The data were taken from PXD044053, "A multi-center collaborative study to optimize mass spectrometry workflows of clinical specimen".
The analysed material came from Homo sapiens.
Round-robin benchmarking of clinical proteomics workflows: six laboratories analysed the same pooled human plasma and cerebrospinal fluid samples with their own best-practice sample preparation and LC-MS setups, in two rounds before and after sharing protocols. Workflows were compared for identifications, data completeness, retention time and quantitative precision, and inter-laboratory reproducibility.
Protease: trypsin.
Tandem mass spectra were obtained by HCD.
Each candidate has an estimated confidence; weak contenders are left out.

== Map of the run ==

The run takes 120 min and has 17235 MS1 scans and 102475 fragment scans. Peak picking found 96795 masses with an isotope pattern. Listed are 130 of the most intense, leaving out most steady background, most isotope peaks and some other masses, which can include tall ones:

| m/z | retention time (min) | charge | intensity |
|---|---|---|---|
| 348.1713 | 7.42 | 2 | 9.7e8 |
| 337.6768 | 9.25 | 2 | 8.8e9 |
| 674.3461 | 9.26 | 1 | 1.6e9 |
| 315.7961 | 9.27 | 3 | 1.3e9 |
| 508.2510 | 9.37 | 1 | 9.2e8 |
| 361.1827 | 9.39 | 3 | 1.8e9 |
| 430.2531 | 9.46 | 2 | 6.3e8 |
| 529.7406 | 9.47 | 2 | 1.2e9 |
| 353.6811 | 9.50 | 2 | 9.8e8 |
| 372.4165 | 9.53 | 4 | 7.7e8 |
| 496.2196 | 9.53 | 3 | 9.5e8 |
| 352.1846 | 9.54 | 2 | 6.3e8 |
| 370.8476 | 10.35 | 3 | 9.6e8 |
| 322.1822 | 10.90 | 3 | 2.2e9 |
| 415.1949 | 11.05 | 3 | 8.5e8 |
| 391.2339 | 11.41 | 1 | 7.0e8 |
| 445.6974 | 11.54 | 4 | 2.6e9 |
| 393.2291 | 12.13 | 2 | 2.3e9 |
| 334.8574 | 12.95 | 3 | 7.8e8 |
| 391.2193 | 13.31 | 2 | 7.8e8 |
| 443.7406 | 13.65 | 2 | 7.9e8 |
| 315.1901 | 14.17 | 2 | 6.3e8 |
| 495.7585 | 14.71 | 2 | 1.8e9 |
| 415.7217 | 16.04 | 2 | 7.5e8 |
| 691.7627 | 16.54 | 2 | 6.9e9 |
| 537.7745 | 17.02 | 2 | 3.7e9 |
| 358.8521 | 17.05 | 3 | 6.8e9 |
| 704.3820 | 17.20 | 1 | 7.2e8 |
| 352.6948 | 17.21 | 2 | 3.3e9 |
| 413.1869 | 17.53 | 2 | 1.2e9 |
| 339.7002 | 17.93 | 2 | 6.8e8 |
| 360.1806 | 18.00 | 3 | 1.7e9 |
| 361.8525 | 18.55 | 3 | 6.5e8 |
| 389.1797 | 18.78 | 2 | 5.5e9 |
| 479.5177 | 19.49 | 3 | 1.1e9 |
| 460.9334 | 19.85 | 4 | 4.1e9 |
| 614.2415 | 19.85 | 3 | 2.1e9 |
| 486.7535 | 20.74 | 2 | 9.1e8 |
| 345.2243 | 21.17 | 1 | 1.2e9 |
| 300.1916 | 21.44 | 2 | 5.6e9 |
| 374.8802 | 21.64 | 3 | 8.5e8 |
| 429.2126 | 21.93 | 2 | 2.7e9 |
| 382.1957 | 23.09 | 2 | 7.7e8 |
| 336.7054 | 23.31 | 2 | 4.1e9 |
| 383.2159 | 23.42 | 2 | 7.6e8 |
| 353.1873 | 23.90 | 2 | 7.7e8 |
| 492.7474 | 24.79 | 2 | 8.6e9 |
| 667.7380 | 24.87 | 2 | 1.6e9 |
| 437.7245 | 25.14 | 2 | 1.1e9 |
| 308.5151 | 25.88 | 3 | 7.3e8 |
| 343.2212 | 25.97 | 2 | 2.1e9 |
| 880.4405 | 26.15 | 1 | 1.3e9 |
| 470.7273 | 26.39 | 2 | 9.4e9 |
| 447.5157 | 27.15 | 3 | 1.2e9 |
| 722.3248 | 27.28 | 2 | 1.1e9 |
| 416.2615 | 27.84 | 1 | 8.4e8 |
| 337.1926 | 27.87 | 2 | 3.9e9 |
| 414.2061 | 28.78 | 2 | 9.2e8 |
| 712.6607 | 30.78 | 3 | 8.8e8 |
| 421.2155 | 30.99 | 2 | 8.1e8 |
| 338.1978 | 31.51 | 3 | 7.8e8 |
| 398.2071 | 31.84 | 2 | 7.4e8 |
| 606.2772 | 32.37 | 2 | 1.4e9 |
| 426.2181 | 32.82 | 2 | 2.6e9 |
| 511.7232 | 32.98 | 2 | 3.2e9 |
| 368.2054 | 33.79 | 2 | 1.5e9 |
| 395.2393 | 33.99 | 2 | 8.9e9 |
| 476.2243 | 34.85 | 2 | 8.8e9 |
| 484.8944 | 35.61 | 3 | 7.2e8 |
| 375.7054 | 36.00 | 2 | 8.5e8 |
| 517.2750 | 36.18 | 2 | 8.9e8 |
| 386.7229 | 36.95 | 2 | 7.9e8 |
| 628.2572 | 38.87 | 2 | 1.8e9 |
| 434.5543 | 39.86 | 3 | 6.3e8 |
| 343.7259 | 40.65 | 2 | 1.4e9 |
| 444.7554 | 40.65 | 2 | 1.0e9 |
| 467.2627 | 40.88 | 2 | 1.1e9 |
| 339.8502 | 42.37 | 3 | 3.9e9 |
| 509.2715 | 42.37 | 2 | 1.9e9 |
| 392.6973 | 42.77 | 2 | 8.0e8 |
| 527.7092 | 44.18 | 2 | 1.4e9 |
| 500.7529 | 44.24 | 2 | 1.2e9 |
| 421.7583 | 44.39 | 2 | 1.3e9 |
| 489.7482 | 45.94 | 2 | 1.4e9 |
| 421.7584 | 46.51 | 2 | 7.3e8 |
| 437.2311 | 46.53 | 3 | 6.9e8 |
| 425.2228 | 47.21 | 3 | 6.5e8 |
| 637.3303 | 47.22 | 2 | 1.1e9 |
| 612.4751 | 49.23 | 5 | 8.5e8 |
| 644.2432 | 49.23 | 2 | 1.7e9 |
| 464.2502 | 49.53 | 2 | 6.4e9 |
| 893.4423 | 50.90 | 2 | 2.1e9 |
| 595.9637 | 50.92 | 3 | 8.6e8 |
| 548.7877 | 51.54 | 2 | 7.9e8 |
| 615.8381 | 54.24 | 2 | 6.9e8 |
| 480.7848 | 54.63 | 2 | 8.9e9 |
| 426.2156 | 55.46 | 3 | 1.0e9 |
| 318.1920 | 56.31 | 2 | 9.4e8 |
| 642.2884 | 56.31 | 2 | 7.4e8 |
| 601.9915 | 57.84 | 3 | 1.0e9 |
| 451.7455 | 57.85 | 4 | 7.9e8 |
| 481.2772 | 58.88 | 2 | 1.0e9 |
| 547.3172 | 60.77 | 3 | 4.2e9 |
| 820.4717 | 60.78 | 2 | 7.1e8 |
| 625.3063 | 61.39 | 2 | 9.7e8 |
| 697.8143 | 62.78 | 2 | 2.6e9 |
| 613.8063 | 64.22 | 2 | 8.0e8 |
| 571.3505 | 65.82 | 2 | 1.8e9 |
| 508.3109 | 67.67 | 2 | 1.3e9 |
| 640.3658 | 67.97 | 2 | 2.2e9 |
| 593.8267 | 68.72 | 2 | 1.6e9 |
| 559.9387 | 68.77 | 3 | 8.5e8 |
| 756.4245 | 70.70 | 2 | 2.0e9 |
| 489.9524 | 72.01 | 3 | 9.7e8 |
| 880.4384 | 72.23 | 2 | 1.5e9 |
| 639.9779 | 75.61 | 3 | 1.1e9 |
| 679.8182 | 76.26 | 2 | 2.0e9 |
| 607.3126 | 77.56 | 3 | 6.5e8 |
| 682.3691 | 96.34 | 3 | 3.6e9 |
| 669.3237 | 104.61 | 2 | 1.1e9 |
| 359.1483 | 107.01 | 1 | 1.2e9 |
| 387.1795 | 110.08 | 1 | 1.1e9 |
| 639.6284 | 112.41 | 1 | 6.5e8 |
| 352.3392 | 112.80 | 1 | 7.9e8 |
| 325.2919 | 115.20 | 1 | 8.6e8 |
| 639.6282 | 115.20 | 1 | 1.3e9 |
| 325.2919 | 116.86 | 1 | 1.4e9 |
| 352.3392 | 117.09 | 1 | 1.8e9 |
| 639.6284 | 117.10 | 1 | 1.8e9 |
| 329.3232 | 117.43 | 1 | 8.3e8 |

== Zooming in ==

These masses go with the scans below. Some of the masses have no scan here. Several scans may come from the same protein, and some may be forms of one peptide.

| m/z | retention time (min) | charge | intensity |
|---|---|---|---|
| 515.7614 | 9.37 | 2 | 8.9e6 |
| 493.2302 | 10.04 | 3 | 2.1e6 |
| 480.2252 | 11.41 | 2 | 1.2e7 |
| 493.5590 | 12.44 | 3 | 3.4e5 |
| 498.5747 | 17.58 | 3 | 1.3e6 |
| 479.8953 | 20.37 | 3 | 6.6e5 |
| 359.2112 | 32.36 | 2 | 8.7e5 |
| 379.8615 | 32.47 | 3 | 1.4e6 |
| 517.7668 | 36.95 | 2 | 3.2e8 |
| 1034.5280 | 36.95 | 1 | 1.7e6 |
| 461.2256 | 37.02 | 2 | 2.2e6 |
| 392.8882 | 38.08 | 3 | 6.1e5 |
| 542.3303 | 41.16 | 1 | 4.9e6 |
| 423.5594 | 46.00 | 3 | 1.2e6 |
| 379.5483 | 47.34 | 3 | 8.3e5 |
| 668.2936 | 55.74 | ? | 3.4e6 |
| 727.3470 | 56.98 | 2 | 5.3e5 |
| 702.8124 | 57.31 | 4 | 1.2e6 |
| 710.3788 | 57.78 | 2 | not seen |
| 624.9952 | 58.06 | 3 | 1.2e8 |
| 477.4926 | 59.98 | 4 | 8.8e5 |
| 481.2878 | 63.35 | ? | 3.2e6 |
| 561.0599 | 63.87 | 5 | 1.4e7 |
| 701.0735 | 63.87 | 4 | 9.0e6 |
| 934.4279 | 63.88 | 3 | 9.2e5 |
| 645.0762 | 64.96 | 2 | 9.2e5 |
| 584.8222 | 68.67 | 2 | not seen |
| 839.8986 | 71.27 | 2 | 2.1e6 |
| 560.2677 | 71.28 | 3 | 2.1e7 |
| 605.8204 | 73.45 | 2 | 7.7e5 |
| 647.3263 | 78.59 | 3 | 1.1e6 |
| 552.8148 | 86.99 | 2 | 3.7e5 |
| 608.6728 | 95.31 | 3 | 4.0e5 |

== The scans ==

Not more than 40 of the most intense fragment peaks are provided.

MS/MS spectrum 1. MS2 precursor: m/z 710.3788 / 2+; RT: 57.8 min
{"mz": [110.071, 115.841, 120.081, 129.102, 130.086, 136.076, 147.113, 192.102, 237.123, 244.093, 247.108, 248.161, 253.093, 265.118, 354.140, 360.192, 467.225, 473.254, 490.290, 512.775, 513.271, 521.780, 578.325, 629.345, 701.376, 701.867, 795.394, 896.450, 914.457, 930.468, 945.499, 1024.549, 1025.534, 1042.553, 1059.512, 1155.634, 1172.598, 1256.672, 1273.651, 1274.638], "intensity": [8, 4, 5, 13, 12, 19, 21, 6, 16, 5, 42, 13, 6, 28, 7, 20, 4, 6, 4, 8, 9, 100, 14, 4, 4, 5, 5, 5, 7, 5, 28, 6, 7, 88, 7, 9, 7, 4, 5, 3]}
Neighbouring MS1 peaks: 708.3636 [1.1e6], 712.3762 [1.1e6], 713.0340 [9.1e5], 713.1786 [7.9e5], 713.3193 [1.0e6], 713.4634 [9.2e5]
Assigned peaks: 147.11: y1; 248.16: y2; 490.29: y4; 945.50: y8; 473.25: y8²⁺; 1042.55: y9; 521.78: y9²⁺; 1155.63: y10; 578.33: y10²⁺; 265.12: b2; 930.47: b8; 1059.51: b9; 1172.60: b10; 1273.65: b11; 129.10: y1-H2O; 130.09: y1-NH3; 1024.55: y9-H2O; 1025.53: y9-NH3; 512.78: y9-H2O²⁺; 513.27: y9-NH3²⁺; 247.11: b2-H2O; 360.19: b3-H2O; 237.12: a2; 701.38: parent-H2O²⁺; 701.87: parent-NH3²⁺; 136.08: Imm-Y
First choice: YTLPPSRDELTK
Est. probability: 99%
Alternatives: -
From: Immunoglobulin gamma-1 heavy chain (P0DOX5) (or a close relative)

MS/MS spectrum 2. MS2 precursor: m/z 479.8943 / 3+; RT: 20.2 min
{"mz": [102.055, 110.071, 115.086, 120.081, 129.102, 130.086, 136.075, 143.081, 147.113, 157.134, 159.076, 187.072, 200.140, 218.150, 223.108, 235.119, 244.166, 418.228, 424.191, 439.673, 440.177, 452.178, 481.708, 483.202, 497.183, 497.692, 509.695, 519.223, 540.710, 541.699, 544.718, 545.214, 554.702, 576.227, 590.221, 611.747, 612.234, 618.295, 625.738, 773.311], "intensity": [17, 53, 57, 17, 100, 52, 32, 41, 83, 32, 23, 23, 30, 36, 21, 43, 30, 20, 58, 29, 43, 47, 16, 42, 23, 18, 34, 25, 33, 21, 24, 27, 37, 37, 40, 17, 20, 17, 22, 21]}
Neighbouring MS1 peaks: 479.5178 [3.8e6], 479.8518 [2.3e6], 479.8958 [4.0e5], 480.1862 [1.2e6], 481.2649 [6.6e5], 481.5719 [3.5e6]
Assigned peaks: 147.11: y1; 244.17: y2; 519.22: y4; 618.30: y5; 129.10: y1-H2O; 130.09: y1-NH3
First choice: KM(ox)TVTDQVN(deam)C(cam)PK
Est. probability: 80%
Alternatives: -
From: Apolipoprotein D (APOD, P05090), if the peptide is right

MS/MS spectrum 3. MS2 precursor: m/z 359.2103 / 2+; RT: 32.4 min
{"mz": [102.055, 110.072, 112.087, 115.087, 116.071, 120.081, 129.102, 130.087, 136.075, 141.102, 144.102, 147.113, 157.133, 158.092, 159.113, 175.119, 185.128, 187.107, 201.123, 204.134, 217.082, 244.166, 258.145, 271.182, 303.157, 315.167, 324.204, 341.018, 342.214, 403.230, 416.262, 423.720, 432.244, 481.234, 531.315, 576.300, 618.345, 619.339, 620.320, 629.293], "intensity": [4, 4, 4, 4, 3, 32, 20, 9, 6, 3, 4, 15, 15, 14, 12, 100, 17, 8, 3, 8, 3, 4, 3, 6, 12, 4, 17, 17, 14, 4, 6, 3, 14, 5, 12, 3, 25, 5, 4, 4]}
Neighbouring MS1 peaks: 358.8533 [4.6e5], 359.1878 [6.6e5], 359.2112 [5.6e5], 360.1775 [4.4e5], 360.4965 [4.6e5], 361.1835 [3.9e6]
Assigned peaks: 147.11: y1; 204.13: y2; 432.24: y4; 531.32: y5; 618.35: y6; 187.11: b2; 129.10: y1-H2O; 130.09: y1-NH3; 159.11: a2; 102.06: Imm-E
First choice: VSVEVGK
Est. probability: 99%
Alternatives: -
From: Isoform 5 of Inositol hexakisphosphate and diphosphoinositol-pentakisphosphate kinase 1 (PPIP5K1, Q6PFW1-5) (or a close relative)

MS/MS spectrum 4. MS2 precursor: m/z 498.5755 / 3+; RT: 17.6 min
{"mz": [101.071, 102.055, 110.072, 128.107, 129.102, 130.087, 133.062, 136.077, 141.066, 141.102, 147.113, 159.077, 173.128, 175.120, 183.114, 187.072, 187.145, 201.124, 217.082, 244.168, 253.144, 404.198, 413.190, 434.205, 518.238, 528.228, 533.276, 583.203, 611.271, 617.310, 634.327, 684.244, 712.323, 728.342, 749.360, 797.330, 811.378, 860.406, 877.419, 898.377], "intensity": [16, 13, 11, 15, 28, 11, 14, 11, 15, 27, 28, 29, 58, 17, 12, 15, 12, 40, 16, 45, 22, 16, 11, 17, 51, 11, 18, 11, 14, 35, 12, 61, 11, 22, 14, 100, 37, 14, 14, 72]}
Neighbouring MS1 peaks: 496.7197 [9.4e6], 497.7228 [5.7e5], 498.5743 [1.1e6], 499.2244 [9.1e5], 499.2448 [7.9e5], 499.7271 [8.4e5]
Assigned peaks: 147.11: y1; 244.17: y2; 404.20: y3; 518.24: y4; 617.31: y5; 860.41: y7; 434.21: b3; 533.28: b4; 634.33: b5; 749.36: b6; 877.42: b7; 129.10: y1-H2O; 130.09: y1-NH3; 728.34: y6-NH3; 101.07: Imm-Q
First choice: K(cam)M(ox)TVTDQVNC(cam)PK
Est. probability: 60%
Alternatives: (cam)-KM(ox)TVTDQVNC(cam)PK (prob. 10%)
Positional isomers that this scan does not fully resolve.
From: Apolipoprotein D (APOD, P05090), if the peptide is right

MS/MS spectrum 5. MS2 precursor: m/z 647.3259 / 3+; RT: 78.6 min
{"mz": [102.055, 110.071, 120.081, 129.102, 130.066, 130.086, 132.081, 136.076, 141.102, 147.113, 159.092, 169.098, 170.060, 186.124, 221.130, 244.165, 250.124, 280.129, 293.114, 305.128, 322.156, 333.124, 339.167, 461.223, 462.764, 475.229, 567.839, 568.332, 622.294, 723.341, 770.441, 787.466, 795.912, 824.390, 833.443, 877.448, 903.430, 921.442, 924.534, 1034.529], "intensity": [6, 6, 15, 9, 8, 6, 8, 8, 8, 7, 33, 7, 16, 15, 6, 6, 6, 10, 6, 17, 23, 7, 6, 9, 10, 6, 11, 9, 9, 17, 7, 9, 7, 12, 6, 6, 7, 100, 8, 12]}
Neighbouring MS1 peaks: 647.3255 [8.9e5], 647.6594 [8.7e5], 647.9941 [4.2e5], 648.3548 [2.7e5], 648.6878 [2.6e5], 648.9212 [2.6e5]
Assigned peaks: 475.23: y4; 622.29: y5; 723.34: y6; 824.39: y7; 921.44: y8; 461.22: y8²⁺; 1034.53: y9; 795.91: y13²⁺; 877.45: y14²⁺; 903.43: y8-H2O; 322.16: a2; 293.11: int(YE); 102.06: Imm-E; 120.08: Imm-F; 136.08: Imm-Y; 159.09: Imm-W
First choice: WYEIEK(cam)IPTTFENGR
Est. probability: 60%
Alternatives: WYEIE(cam)KIPTTFENGR (prob. 5%); WYE(cam)IEKIPTTFENGR (prob. 5%)
Positional isomers that this scan does not fully resolve.
From: Apolipoprotein D (APOD, P05090), if the peptide is right

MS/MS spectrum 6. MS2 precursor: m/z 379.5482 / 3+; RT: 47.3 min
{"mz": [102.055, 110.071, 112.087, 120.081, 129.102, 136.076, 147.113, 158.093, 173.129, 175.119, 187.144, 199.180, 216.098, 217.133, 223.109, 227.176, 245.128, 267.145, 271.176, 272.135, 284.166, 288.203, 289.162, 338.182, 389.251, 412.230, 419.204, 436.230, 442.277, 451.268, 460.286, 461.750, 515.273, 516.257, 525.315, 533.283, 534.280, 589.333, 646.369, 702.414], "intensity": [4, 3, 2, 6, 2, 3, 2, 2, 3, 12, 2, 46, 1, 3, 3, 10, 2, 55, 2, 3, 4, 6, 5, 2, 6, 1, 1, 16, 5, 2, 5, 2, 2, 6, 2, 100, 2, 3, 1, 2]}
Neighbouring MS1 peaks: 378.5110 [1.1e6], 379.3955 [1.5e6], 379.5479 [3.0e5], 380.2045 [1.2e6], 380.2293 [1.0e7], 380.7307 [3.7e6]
Assigned peaks: 175.12: y1; 460.29: y3; 589.33: y4; 702.41: y5; 289.16: y6³⁺; 158.09: y1-NH3; 442.28: y3-H2O; 102.06: Imm-E; 112.09: Imm-R-NH3; 136.08: Imm-Y
First choice: LASYLEK(cm)VR
Est. probability: 40%
Alternatives: KRSSTMGTLR (prob. 5%)
More than one peptide fits the precursor and some of the fragments.
From: Keratin, type I cytoskeletal 13 (KRT13, P13646) (or a close relative), if the peptide is right

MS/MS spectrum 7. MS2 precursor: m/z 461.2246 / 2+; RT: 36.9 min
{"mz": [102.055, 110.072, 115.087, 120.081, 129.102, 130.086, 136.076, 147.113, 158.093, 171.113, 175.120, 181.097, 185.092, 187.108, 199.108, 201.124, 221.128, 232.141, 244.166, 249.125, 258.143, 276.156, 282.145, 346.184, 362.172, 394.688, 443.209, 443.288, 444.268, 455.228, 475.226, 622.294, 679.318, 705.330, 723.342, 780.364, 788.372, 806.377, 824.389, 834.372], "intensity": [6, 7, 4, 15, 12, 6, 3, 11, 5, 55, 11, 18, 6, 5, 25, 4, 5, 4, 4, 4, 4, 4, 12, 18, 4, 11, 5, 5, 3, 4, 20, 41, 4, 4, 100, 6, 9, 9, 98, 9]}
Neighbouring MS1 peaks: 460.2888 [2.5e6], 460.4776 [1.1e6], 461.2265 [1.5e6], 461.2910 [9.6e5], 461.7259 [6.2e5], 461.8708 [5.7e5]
Assigned peaks: 175.12: y1; 232.14: y2; 346.18: y3; 475.23: y4; 622.29: y5; 723.34: y6; 362.17: y6²⁺; 824.39: y7; 199.11: b2; 158.09: y1-NH3; 705.33: y6-H2O; 806.38: y7-H2O; 181.10: b2-H2O; 282.15: b3-H2O; 171.11: a2; 221.13: int(TF-CO); 249.13: int(TF); 102.06: Imm-E; 120.08: Imm-F
First choice: PTTFENGR
Est. probability: 99%
Alternatives: -
From: Apolipoprotein D (APOD, P05090)

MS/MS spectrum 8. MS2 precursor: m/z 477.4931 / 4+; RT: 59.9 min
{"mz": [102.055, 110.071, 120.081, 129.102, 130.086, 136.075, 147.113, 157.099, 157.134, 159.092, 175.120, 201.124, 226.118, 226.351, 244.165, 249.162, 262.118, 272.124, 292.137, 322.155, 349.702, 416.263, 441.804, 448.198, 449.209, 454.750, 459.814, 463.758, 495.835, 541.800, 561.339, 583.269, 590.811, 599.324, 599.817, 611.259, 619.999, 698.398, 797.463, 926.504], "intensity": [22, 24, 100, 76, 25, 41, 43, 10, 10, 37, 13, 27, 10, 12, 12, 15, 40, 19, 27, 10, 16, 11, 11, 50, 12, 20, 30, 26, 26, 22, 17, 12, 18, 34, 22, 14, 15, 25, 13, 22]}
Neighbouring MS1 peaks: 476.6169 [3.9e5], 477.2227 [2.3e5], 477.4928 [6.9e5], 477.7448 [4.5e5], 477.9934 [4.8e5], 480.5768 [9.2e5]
Assigned peaks: 147.11: y1; 561.34: y5; 698.40: y6; 349.70: y6²⁺; 797.46: y7; 926.50: y8; 463.76: y8²⁺; 541.80: y10²⁺; 599.32: y11²⁺; 262.12: b2; 448.20: b3; 611.26: b4; 129.10: y1-H2O; 130.09: y1-NH3; 454.75: y8-H2O²⁺; 590.81: y11-NH3²⁺; 583.27: a4; 157.10: int(GV); 272.12: int(VDG); 102.06: Imm-E; 110.07: Imm-H; 120.08: Imm-F; 136.08: Imm-Y; 159.09: Imm-W
First choice: FNWYVDGVEVHNAKTK
Est. probability: 99%
Alternatives: -
From: Immunoglobulin gamma-1 heavy chain (P0DOX5) (or a close relative)

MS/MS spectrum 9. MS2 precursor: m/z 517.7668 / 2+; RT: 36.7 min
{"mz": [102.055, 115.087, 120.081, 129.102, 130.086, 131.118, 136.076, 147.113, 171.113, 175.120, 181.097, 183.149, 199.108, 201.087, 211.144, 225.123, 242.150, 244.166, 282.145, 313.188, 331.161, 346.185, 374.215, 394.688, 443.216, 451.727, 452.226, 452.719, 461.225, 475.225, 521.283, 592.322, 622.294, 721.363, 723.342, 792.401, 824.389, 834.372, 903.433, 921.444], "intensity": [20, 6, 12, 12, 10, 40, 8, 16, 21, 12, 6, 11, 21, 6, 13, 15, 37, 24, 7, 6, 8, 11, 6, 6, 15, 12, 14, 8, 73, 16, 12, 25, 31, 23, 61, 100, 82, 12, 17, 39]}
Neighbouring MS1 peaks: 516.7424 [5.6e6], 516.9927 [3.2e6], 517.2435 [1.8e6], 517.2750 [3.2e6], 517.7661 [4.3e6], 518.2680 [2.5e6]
Against scan 7, the neutral mass is about 113.08 Da heavier. Shared peaks include that scan's y1, y3, y4, y5, y6 and y7.
Assigned peaks: 175.12: y1; 346.19: y3; 475.23: y4; 622.29: y5; 723.34: y6; 824.39: y7; 921.44: y8; 461.23: y8²⁺; 211.14: b2; 903.43: y8-H2O; 183.15: a2; 171.11: int(PT-CO); 181.10: int(PT-H2O); 199.11: int(PT); 102.06: Imm-E; 120.08: Imm-F
First choice: IPTTFENGR
Est. probability: 99%
Alternatives: -
From: Apolipoprotein D (APOD, P05090)
Another precursor seems to contribute: LQAEAFQAR, charge 2, m/z 517.28; its peaks: 242.15: b2; 313.19: b3; 374.22: y3; 521.28: y4; 592.32: y5; 721.36: y6; 792.40: y7

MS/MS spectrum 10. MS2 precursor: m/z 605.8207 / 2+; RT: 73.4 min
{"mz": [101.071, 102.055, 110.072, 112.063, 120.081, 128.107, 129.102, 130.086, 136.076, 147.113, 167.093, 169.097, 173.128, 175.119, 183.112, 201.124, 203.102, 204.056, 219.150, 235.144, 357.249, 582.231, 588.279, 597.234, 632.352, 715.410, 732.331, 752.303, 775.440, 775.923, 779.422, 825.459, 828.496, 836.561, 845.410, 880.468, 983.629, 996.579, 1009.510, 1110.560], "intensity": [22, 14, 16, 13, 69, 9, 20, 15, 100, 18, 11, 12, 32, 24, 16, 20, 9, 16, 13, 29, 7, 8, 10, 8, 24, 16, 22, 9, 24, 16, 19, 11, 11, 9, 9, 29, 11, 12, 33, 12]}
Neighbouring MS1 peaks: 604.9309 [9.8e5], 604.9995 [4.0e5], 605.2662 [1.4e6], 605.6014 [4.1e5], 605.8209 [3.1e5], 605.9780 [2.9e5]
Assigned peaks: 175.12: y1; 632.35: y5; 779.42: y6; 880.47: y7; 1009.51: y8; 1110.56: y9; 201.12: b2; 183.11: b2-H2O; 173.13: a2; 102.06: Imm-E; 120.08: Imm-F
First choice: VTETFGTWIR via the M+1 peak
Est. probability: 99%
Alternatives: -
From: Gliomedin (GLDN, Q6ZMI3)

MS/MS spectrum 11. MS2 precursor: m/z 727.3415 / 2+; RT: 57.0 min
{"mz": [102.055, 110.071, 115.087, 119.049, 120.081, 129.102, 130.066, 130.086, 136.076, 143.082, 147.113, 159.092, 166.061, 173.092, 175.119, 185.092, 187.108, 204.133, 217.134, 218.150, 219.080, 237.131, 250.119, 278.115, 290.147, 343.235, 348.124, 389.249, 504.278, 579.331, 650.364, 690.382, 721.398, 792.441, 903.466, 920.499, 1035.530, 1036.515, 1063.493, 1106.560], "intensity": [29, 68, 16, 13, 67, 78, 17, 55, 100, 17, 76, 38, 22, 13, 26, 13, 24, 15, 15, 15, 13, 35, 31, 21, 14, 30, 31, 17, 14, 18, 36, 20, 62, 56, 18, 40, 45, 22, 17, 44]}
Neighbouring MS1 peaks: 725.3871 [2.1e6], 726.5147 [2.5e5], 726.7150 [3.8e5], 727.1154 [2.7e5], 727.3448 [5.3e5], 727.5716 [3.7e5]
Assigned peaks: 175.12: y1; 389.25: y3; 579.33: y4; 650.36: y5; 721.40: y6; 792.44: y7; 920.50: y8; 1035.53: y9; 1106.56: y10; 348.12: b3; 903.47: y8-NH3; 173.09: a2; 102.06: Imm-E; 159.09: Imm-W
First choice: AEM(ox)ADQAAAW(kyn)LTR
Est. probability: 90%
Alternatives: -
From: Complement C4-B (C4B, P0C0L5)

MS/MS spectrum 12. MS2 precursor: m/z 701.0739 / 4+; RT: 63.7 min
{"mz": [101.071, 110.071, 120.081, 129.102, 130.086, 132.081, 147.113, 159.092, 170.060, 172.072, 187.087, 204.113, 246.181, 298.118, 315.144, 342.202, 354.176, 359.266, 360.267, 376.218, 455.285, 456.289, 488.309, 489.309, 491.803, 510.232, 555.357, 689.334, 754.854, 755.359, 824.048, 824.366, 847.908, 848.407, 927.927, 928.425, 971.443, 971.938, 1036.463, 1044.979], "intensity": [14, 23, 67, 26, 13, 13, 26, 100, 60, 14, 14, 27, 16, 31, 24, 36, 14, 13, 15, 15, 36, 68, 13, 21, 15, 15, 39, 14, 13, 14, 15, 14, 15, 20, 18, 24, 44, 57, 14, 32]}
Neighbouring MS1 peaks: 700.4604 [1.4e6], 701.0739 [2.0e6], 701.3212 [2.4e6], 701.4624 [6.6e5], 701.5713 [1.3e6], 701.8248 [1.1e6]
Assigned peaks: 147.11: y1; 376.22: y3; 689.33: y11²⁺; 754.85: y12²⁺; 847.91: y14²⁺; 927.93: y15²⁺; 971.44: y16²⁺; 1044.98: y17²⁺; 315.14: b2; 129.10: y1-H2O; 130.09: y1-NH3; 1036.46: y17-NH3²⁺; 298.12: b2-NH3; 172.07: int(GN); 101.07: Imm-Q; 110.07: Imm-H; 120.08: Imm-F; 159.09: Imm-W; 755.36: y12²⁺+i; 848.41: y14²⁺+i; 928.43: y15²⁺+i; 971.94: y16²⁺+i
First choice: WQQGNVFSC(cam)SVMHEALHNHYTQK
Est. probability: 90%
Alternatives: -
From: Immunoglobulin gamma-1 heavy chain (P0DOX5) (or a close relative)

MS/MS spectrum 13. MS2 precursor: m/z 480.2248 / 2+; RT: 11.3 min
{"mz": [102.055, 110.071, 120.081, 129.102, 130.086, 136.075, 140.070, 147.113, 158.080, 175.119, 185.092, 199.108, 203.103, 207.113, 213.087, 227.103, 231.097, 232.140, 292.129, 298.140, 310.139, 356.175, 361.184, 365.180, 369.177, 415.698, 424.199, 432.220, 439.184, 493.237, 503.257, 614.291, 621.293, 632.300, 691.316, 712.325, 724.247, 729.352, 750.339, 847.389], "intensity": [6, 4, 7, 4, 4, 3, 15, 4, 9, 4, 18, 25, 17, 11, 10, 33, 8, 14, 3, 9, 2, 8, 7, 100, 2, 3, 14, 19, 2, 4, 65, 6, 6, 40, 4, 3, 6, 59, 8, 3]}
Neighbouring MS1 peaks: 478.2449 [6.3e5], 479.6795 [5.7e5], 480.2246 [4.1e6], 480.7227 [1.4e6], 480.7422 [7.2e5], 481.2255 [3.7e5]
Assigned peaks: 175.12: y1; 232.14: y2; 361.18: y3; 432.22: y4; 503.26: y5; 632.30: y6; 729.35: y7; 365.18: y7²⁺; 231.10: b2; 614.29: y6-H2O; 712.33: y7-NH3; 356.18: y7-H2O²⁺; 213.09: b2-H2O; 310.14: b3-H2O; 439.18: b4-H2O; 102.06: a1; 203.10: a2; 199.11: int(TP); 227.10: int(PE); 298.14: int(PEA); 369.18: int(PEAA)
First choice: ETPEAAEGR
Est. probability: 99%
Alternatives: -
From: Putative transmembrane protein INAFM1 (INAFM1, C9JVW0)
Another precursor seems to contribute: LPEQGSSSR, charge 2, m/z 480.74; its peaks: 493.24: y5; 621.29: y6; 750.34: y7; 847.39: y8

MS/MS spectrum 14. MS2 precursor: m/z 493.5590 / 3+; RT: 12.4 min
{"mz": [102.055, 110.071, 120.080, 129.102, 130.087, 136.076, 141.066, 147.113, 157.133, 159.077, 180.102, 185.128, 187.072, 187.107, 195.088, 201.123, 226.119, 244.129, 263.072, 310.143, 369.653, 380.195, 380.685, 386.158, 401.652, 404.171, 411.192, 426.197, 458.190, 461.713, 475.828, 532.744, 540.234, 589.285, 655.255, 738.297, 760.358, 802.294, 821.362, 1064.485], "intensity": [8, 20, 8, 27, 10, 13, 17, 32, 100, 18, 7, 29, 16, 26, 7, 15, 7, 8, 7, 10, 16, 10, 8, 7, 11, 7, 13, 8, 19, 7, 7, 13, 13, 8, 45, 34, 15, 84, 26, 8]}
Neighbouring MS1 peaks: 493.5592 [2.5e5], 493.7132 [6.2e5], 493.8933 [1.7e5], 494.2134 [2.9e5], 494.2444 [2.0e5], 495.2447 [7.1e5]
Assigned peaks: 147.11: y1; 821.36: y8; 411.19: y8²⁺; 1064.49: y10; 532.74: y10²⁺; 589.29: y11²⁺; 187.07: b2; 129.10: y1-H2O; 130.09: y1-NH3; 159.08: a2; 102.06: Imm-E
First choice: ADDLGK(cm)GGNEESTK
Est. probability: 40%
Alternatives: -
From: Superoxide dismutase [Cu-Zn] (SOD1, P00441), if the peptide is right

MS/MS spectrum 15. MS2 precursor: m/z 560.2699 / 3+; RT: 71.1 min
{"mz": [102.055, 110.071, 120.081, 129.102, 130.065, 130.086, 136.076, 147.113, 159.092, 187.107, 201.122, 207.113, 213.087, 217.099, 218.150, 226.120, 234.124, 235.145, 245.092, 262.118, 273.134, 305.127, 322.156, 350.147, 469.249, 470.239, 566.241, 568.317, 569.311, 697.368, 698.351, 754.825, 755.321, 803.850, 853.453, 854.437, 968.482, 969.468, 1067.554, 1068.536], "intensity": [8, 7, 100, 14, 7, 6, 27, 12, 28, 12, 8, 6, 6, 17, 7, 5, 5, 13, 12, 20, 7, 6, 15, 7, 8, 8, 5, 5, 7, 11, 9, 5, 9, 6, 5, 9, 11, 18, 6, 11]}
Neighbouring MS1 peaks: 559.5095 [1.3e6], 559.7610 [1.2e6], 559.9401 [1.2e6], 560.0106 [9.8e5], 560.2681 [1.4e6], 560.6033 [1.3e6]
Relative to scan 8, the neutral mass is about 228.16 Da lighter. Shared peaks include scan 8's b2 and y1. Shifted by that mass: that scan's y6 to 470.24 (y4 here), y7 to 569.31 (y5 here), y8 to 698.35 (y6 here).
Assigned peaks: 147.11: y1; 218.15: y2; 470.24: y4; 569.31: y5; 698.35: y6; 854.44: y8; 969.47: y9; 1068.54: y10; 262.12: b2; 129.10: y1-H2O; 130.09: y1-NH3; 201.12: y2-NH3; 245.09: b2-NH3; 234.12: a2; 102.06: Imm-E; 110.07: Imm-H; 120.08: Imm-F; 136.08: Imm-Y; 159.09: Imm-W
First choice: FNWYVDGVEVHN(deam)AK
Est. probability: 85%
Alternatives: FNWYVDGVEVHNAK via the M+1 peak (prob. 10%)
The 1 Da shift has two readings: isotope or deamidation.
From: Immunoglobulin gamma-1 heavy chain (P0DOX5) (or a close relative)

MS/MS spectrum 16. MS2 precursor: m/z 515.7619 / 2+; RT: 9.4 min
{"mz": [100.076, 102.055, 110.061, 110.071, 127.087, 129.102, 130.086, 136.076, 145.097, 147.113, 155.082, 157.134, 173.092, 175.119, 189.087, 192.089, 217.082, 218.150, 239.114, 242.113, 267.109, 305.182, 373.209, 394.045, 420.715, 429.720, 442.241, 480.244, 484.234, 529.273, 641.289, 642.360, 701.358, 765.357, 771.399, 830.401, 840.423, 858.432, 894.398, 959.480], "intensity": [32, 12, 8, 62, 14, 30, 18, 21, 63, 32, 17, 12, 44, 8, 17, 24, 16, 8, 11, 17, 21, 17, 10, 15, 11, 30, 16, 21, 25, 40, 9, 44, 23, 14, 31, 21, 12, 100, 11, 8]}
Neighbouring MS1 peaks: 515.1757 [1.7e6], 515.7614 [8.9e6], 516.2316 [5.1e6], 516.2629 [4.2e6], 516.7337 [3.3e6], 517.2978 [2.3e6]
Assigned peaks: 147.11: y1; 218.15: y2; 305.18: y3; 442.24: y4; 529.27: y5; 642.36: y6; 771.40: y7; 858.43: y8; 429.72: y8²⁺; 959.48: y9; 480.24: y9²⁺; 173.09: b2; 129.10: y1-H2O; 130.09: y1-NH3; 840.42: y8-H2O; 420.72: y8-H2O²⁺; 155.08: b2-H2O; 242.11: b3-H2O; 145.10: a2; 189.09: int(TS); 217.08: int(SE); 102.06: Imm-E; 110.07: Imm-H
First choice: ATSELSHSAK
Est. probability: 99%
Alternatives: -
From: Receptor-type tyrosine-protein phosphatase zeta (PTPRZ1, P23471)

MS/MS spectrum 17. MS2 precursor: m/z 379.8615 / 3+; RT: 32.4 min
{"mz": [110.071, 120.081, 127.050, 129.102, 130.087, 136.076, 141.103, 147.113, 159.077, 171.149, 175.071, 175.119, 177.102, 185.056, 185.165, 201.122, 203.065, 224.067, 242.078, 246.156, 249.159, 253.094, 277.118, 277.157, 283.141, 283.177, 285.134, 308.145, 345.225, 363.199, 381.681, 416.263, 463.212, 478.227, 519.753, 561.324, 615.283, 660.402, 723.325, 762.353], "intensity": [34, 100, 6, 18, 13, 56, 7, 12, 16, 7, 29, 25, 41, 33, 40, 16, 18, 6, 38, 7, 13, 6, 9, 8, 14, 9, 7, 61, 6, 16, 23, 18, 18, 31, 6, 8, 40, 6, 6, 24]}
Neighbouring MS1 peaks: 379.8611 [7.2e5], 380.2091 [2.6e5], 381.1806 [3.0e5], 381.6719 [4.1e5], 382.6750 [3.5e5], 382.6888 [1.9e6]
Assigned peaks: 175.12: y1; 363.20: y3; 478.23: y4; 615.28: y5; 308.15: y5²⁺; 762.35: y6; 381.68: y6²⁺; 463.21: y7²⁺; 519.75: y8²⁺; 185.17: a2; 249.16: int(IY-CO); 253.09: int(HD); 277.16: int(IY); 285.13: int(FH); 110.07: Imm-H; 120.08: Imm-F; 136.08: Imm-Y
First choice: VIYFHDTSR
Est. probability: 99%
Alternatives: -
From: Layilin (LAYN, Q6UX15)

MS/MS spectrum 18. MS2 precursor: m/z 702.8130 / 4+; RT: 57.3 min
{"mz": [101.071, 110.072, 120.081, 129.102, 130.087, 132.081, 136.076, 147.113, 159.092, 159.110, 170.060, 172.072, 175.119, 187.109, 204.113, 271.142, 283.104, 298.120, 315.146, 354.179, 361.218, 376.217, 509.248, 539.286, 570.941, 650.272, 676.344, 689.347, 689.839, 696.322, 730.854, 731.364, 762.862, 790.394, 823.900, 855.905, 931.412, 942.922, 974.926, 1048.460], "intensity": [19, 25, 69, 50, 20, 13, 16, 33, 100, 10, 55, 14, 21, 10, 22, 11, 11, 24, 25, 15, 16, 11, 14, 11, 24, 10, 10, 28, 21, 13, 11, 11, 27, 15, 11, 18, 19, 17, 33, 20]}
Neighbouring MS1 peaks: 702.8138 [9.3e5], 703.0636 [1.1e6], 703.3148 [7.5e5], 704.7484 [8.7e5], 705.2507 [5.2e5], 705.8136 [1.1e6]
Relative to scan 12, the neutral mass is about 6.96 Da heavier. Recurring here: that scan's b2, y1, y3 and y11²⁺. Moved by the same mass, divided by the ion's charge: that scan's y15²⁺ to 931.41, y16²⁺ to 974.93, y17²⁺ to 1048.46.
Assigned peaks: 147.11: y1; 376.22: y3; 539.29: y4; 676.34: y5; 790.39: y6; 689.35: y11²⁺; 762.86: y12²⁺; 855.91: y14²⁺; 570.94: y14³⁺; 931.41: y15²⁺; 974.93: y16²⁺; 650.27: y16³⁺; 1048.46: y17²⁺; 315.15: b2; 129.10: y1-H2O; 130.09: y1-NH3; 942.92: y16-CH4SO²⁺; 298.12: b2-NH3; 696.32: b6-NH3; 172.07: int(GN); 187.11: int(SV); 271.14: int(GNV); 101.07: Imm-Q; 110.07: Imm-H; 120.08: Imm-F; 136.08: Imm-Y; 159.09: Imm-W
First choice: WQQGNVFSC(triox)SVM(ox)HEALHNHYTQK
Est. probability: 85%
Alternatives: -
From: Immunoglobulin gamma-1 heavy chain (P0DOX5) (or a close relative)

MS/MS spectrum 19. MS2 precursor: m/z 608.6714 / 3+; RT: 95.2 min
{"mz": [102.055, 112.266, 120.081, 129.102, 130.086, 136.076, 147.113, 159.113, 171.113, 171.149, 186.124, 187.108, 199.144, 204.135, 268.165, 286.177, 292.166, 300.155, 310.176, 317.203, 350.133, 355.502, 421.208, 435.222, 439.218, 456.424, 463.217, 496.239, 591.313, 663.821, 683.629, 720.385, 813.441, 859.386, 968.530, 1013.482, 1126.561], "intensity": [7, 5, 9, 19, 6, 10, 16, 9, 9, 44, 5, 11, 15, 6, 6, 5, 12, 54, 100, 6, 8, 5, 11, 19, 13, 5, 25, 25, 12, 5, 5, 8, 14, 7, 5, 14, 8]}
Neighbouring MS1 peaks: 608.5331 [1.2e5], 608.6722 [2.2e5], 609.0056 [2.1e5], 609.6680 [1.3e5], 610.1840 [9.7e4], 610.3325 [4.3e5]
Assigned peaks: 147.11: y1; 204.14: y2; 1013.48: y8; 1126.56: y9; 720.39: y12²⁺; 813.44: y14²⁺; 199.14: b2; 286.18: b3; 129.10: y1-H2O; 130.09: y1-NH3; 186.12: y2-H2O; 187.11: y2-NH3; 859.39: y7-NH3; 268.17: b3-H2O; 171.15: a2
First choice: VVSVLTVLHQDW(ox)LNGK
Est. probability: 35%
Alternatives: -
From: Immunoglobulin gamma-1 heavy chain (P0DOX5) (or a close relative), if the peptide is right

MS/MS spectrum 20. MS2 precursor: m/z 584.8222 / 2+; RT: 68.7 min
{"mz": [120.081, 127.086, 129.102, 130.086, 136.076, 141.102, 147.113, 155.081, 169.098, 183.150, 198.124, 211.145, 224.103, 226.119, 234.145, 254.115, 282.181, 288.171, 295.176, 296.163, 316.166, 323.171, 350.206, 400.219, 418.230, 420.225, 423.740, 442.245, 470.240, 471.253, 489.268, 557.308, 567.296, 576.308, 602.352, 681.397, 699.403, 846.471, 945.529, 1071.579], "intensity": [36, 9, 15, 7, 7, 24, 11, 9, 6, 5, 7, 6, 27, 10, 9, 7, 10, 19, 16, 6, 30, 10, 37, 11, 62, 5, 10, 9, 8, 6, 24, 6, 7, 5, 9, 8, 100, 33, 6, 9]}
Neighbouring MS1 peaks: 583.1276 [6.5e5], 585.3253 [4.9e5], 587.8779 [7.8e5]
Assigned peaks: 147.11: y1; 234.15: y2; 418.23: y4; 489.27: y5; 602.35: y6; 699.40: y7; 350.21: y7²⁺; 846.47: y8; 423.74: y8²⁺; 155.08: b2; 224.10: b3; 323.17: b4; 470.24: b5; 567.30: b6; 129.10: y1-H2O; 130.09: y1-NH3; 400.22: y4-H2O; 471.25: y5-H2O; 681.40: y7-H2O; 127.09: a2; 295.18: a4; 442.25: a5; 576.31: parent-NH3²⁺; 141.10: int(S(-h2o)V-CO); 169.10: int(S(-h2o)V); 183.15: int(PL-CO); 211.15: int(PL); 282.18: int(PLA); 316.17: int(S(-h2o)VF); 120.08: Imm-F
First choice: GPS(-h2o)VFPLAPSSK
Est. probability: 90%
Alternatives: -
From: Immunoglobulin gamma-1 heavy chain (P0DOX5) (or a close relative)

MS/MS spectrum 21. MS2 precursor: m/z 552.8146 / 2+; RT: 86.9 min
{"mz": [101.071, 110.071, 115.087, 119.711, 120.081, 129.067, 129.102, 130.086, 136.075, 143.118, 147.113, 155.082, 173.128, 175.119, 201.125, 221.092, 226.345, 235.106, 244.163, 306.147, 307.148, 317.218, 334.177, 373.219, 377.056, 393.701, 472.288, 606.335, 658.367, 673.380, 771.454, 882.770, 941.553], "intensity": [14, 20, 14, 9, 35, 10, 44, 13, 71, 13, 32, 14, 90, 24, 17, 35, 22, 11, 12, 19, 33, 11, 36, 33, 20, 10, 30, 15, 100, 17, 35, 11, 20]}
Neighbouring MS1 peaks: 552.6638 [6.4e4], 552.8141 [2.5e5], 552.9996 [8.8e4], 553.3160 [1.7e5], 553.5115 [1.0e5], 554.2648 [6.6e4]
Assigned peaks: 175.12: y1; 373.22: y3; 472.29: y4; 658.37: y5; 771.45: y6; 941.55: y8; 221.09: b2; 334.18: b3; 136.08: Imm-Y
First choice: YGLIWVPTR
Est. probability: 99%
Alternatives: -
From: Putative transmembrane protein INAFM1 (INAFM1, C9JVW0)

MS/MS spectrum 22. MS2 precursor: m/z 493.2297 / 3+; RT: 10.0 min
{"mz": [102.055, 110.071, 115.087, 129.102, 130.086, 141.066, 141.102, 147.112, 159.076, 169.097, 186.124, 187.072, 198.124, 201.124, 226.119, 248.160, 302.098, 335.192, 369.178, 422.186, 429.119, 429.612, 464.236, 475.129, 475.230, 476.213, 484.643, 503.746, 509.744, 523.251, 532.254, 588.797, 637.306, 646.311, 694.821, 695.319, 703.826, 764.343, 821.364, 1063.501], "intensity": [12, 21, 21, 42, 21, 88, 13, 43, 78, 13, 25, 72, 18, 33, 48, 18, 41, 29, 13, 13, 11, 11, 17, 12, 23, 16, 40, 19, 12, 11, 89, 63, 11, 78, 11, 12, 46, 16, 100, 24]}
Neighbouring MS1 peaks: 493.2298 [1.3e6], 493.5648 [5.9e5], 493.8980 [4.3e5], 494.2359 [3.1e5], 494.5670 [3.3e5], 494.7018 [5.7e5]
Assigned peaks: 147.11: y1; 248.16: y2; 335.19: y3; 464.24: y4; 764.34: y7; 821.36: y8; 503.75: y9²⁺; 1063.50: y10; 532.25: y10²⁺; 588.80: y11²⁺; 646.31: y12²⁺; 703.83: y13²⁺; 187.07: b2; 302.10: b3; 129.10: y1-H2O; 130.09: y1-NH3; 523.25: y10-H2O²⁺; 637.31: y12-H2O²⁺; 694.82: y13-H2O²⁺; 159.08: a2; 102.06: Imm-E; 695.32: y13-H2O²⁺+i
First choice: ADDLGK(cam)GGNEESTK
Est. probability: 75%
Alternatives: -
From: Superoxide dismutase [Cu-Zn] (SOD1, P00441), if the peptide is right

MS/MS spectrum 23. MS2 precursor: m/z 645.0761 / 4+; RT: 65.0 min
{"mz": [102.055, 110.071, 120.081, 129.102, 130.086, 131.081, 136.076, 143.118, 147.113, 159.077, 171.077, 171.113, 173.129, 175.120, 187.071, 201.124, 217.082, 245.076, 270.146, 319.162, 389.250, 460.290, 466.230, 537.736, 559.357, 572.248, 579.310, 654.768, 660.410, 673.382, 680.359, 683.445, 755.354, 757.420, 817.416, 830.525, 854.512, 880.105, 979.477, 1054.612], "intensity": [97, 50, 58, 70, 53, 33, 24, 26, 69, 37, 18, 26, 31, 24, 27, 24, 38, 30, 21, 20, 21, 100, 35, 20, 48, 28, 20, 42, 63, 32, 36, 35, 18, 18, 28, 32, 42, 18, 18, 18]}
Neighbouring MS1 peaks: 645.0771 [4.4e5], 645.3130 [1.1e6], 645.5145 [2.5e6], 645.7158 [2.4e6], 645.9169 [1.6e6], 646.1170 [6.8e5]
Assigned peaks: 147.11: y1; 683.45: y6; 854.51: y8; 159.08: b2; 537.74: b10²⁺; 654.77: b12²⁺; 129.10: y1-H2O; 130.09: y1-NH3; 572.25: b11-H2O²⁺; 131.08: a2; 102.06: Imm-E; 110.07: Imm-H
First choice: ASEHHSPQAESM(ox)ITSIGNPVQVLK via the M+1 peak
Est. probability: 85%
Alternatives: -
From: Gliomedin (GLDN, Q6ZMI3)

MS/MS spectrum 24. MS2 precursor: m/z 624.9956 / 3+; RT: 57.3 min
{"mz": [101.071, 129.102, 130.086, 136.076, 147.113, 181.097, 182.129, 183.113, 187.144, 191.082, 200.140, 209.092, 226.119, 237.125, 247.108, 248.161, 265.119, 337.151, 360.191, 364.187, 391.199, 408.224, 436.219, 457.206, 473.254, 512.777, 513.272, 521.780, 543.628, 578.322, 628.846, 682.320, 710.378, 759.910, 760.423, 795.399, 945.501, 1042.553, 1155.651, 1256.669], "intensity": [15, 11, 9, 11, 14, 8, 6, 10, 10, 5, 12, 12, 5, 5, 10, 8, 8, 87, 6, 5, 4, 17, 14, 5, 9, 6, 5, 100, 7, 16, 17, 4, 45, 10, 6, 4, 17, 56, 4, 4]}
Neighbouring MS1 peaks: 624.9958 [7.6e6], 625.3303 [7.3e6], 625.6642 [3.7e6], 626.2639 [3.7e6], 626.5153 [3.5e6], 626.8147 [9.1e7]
Against scan 1, the neutral mass is about 453.22 Da heavier. Shared peaks include that scan's y1, y2, y8, y8²⁺, y9, y9²⁺ and y10²⁺.
Assigned peaks: 147.11: y1; 248.16: y2; 945.50: y8; 473.25: y8²⁺; 1042.55: y9; 521.78: y9²⁺; 578.32: y10²⁺; 628.85: y11²⁺; 710.38: y12²⁺; 759.91: y13²⁺; 129.10: y1-H2O; 130.09: y1-NH3; 512.78: y9-H2O²⁺; 513.27: y9-NH3²⁺; 209.09: b2-H2O; 337.15: b3-H2O; 436.22: b4-H2O; 226.12: int(PQ); 237.13: int(YT-CO); 247.11: int(YT-H2O); 265.12: int(YT); 364.19: int(VYT); 391.20: int(QVY); 682.32: int(PPSRDE); 101.07: Imm-Q; 136.08: Imm-Y
First choice: EPQVYTLPPSRDELTK
Est. probability: 99%
Alternatives: -
From: Immunoglobulin gamma-1 heavy chain (P0DOX5) (or a close relative)

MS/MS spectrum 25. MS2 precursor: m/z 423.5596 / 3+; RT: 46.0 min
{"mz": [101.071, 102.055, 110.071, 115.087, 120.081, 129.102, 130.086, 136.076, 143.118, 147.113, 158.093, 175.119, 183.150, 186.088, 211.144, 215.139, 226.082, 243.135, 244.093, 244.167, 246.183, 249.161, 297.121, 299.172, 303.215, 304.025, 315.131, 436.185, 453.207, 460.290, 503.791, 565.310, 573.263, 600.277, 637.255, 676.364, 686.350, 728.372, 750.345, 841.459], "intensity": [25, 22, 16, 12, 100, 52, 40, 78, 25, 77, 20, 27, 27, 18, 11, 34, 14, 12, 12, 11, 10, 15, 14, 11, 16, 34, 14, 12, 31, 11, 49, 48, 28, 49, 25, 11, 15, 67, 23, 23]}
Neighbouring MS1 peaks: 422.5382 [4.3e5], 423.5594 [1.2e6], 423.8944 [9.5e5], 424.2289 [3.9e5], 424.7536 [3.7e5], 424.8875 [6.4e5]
Assigned peaks: 147.11: y1; 303.22: y2; 565.31: y4; 728.37: y5; 841.46: y6; 243.14: b2; 129.10: y1-H2O; 130.09: y1-NH3; 686.35: b6-H2O; 215.14: a2; 158.09: int(NA-CO); 186.09: int(NA); 226.08: int(EN-H2O); 244.09: int(EN); 297.12: int(ENA-H2O); 299.17: int(NAL); 315.13: int(ENA); 102.06: Imm-E; 120.08: Imm-F; 136.08: Imm-Y
First choice: LENALYFDRK
Est. probability: 99%
Alternatives: -
From: Gliomedin (GLDN, Q6ZMI3)

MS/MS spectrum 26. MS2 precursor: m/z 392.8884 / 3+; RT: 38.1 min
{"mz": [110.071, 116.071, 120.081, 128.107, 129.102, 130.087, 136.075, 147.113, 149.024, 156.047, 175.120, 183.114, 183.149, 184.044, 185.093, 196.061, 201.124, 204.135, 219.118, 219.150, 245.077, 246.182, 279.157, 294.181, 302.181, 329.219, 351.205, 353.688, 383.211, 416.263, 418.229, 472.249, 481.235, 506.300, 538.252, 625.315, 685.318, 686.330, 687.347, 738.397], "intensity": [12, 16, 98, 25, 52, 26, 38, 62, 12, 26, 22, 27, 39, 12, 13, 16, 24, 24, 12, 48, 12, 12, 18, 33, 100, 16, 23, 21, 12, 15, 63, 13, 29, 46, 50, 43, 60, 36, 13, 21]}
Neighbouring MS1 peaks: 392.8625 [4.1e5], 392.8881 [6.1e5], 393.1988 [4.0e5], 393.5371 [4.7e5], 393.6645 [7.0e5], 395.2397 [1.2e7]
Assigned peaks: 175.12: y1; 383.21: y3; 625.32: y5; 738.40: y6; 418.23: y7²⁺; 279.16: y7³⁺; 201.12: a2; 110.07: Imm-H
First choice: EVLPLNQAHR
Est. probability: 99%
Alternatives: -
From: Protein ABHD14A (ABHD14A, Q9BUJ0)

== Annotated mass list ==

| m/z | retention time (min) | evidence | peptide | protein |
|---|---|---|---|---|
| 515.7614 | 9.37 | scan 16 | ATSELSHSAK | PTPRZ1 |
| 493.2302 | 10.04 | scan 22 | ADDLGK(cam)GGNEESTK (uncertain) | SOD1, if the peptide is right |
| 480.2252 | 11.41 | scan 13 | ETPEAAEGR | INAFM1 |
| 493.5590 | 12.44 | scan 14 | ADDLGK(cm)GGNEESTK (only a guess) | SOD1, if the peptide is right |
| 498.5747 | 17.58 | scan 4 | K(cam)M(ox)TVTDQVNC(cam)PK (uncertain) | APOD, if the peptide is right |
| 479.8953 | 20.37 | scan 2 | KM(ox)TVTDQVN(deam)C(cam)PK (uncertain) | APOD, if the peptide is right |
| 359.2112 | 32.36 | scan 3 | VSVEVGK | PPIP5K1 (or a close relative) |
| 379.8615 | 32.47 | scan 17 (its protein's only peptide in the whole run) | VIYFHDTSR | LAYN (rests on one peptide) |
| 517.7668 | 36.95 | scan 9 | IPTTFENGR | APOD |
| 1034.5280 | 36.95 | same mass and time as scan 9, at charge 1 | IPTTFENGR | APOD |
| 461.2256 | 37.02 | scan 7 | PTTFENGR | APOD |
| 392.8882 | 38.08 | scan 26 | EVLPLNQAHR | ABHD14A |
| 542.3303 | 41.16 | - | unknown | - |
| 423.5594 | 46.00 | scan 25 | LENALYFDRK | GLDN |
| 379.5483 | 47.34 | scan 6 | LASYLEK(cm)VR (only a guess) | KRT13 (or a close relative), if the peptide is right |
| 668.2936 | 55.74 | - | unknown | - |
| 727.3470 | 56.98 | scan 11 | AEM(ox)ADQAAAW(kyn)LTR | C4B |
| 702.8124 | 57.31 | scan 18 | WQQGNVFSC(triox)SVM(ox)HEALHNHYTQK | Immunoglobulin gamma-1 heavy chain (P0DOX5) (or a close relative) |
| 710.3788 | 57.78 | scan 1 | YTLPPSRDELTK | Immunoglobulin gamma-1 heavy chain (P0DOX5) (or a close relative) |
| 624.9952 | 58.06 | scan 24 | EPQVYTLPPSRDELTK | Immunoglobulin gamma-1 heavy chain (P0DOX5) (or a close relative) |
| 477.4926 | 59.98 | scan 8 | FNWYVDGVEVHNAKTK | Immunoglobulin gamma-1 heavy chain (P0DOX5) (or a close relative) |
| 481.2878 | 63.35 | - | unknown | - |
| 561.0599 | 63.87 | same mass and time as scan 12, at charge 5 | WQQGNVFSC(cam)SVMHEALHNHYTQK | Immunoglobulin gamma-1 heavy chain (P0DOX5) (or a close relative) |
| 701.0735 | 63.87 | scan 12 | WQQGNVFSC(cam)SVMHEALHNHYTQK | Immunoglobulin gamma-1 heavy chain (P0DOX5) (or a close relative) |
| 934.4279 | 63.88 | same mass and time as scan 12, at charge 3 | WQQGNVFSC(cam)SVMHEALHNHYTQK | Immunoglobulin gamma-1 heavy chain (P0DOX5) (or a close relative) |
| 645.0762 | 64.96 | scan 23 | ASEHHSPQAESM(ox)ITSIGNPVQVLK via the M+1 peak | GLDN |
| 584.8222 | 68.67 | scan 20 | GPS(-h2o)VFPLAPSSK | Immunoglobulin gamma-1 heavy chain (P0DOX5) (or a close relative) |
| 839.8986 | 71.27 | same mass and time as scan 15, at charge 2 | FNWYVDGVEVHN(deam)AK | Immunoglobulin gamma-1 heavy chain (P0DOX5) (or a close relative) |
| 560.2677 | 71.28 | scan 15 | FNWYVDGVEVHN(deam)AK | Immunoglobulin gamma-1 heavy chain (P0DOX5) (or a close relative) |
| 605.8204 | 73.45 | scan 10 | VTETFGTWIR via the M+1 peak | GLDN |
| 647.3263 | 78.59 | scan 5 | WYEIEK(cam)IPTTFENGR (uncertain) | APOD, if the peptide is right |
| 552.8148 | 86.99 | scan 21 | YGLIWVPTR | INAFM1 |
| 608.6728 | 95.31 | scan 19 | VVSVLTVLHQDW(ox)LNGK (only a guess) | Immunoglobulin gamma-1 heavy chain (P0DOX5) (or a close relative), if the peptide is right |

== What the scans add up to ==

- Scans 1, 8, 12, 15, 18, 20 and 24: 6 peptides of Immunoglobulin gamma-1 heavy chain (P0DOX5). These scans cover residues 124-135, 277-292, 347-362 and 419-441 of its 449 residues. Each could also come from a close relative. Scan 19 may belong here too.
- Scans 7 and 9: 2 peptides of Apolipoprotein D (APOD, P05090). These scans cover residues 52-60 of its 189 residues. Scans 2, 4 and 5 may belong here too.
- Scans 10, 23 and 25: 3 peptides of Gliomedin (GLDN, Q6ZMI3). These scans cover residues 292-325 and 406-415 of its 551 residues.
- Scans 13 and 21: 2 peptides of Putative transmembrane protein INAFM1 (INAFM1, C9JVW0). These scans cover residues 51-59 and 131-139 of its 142 residues.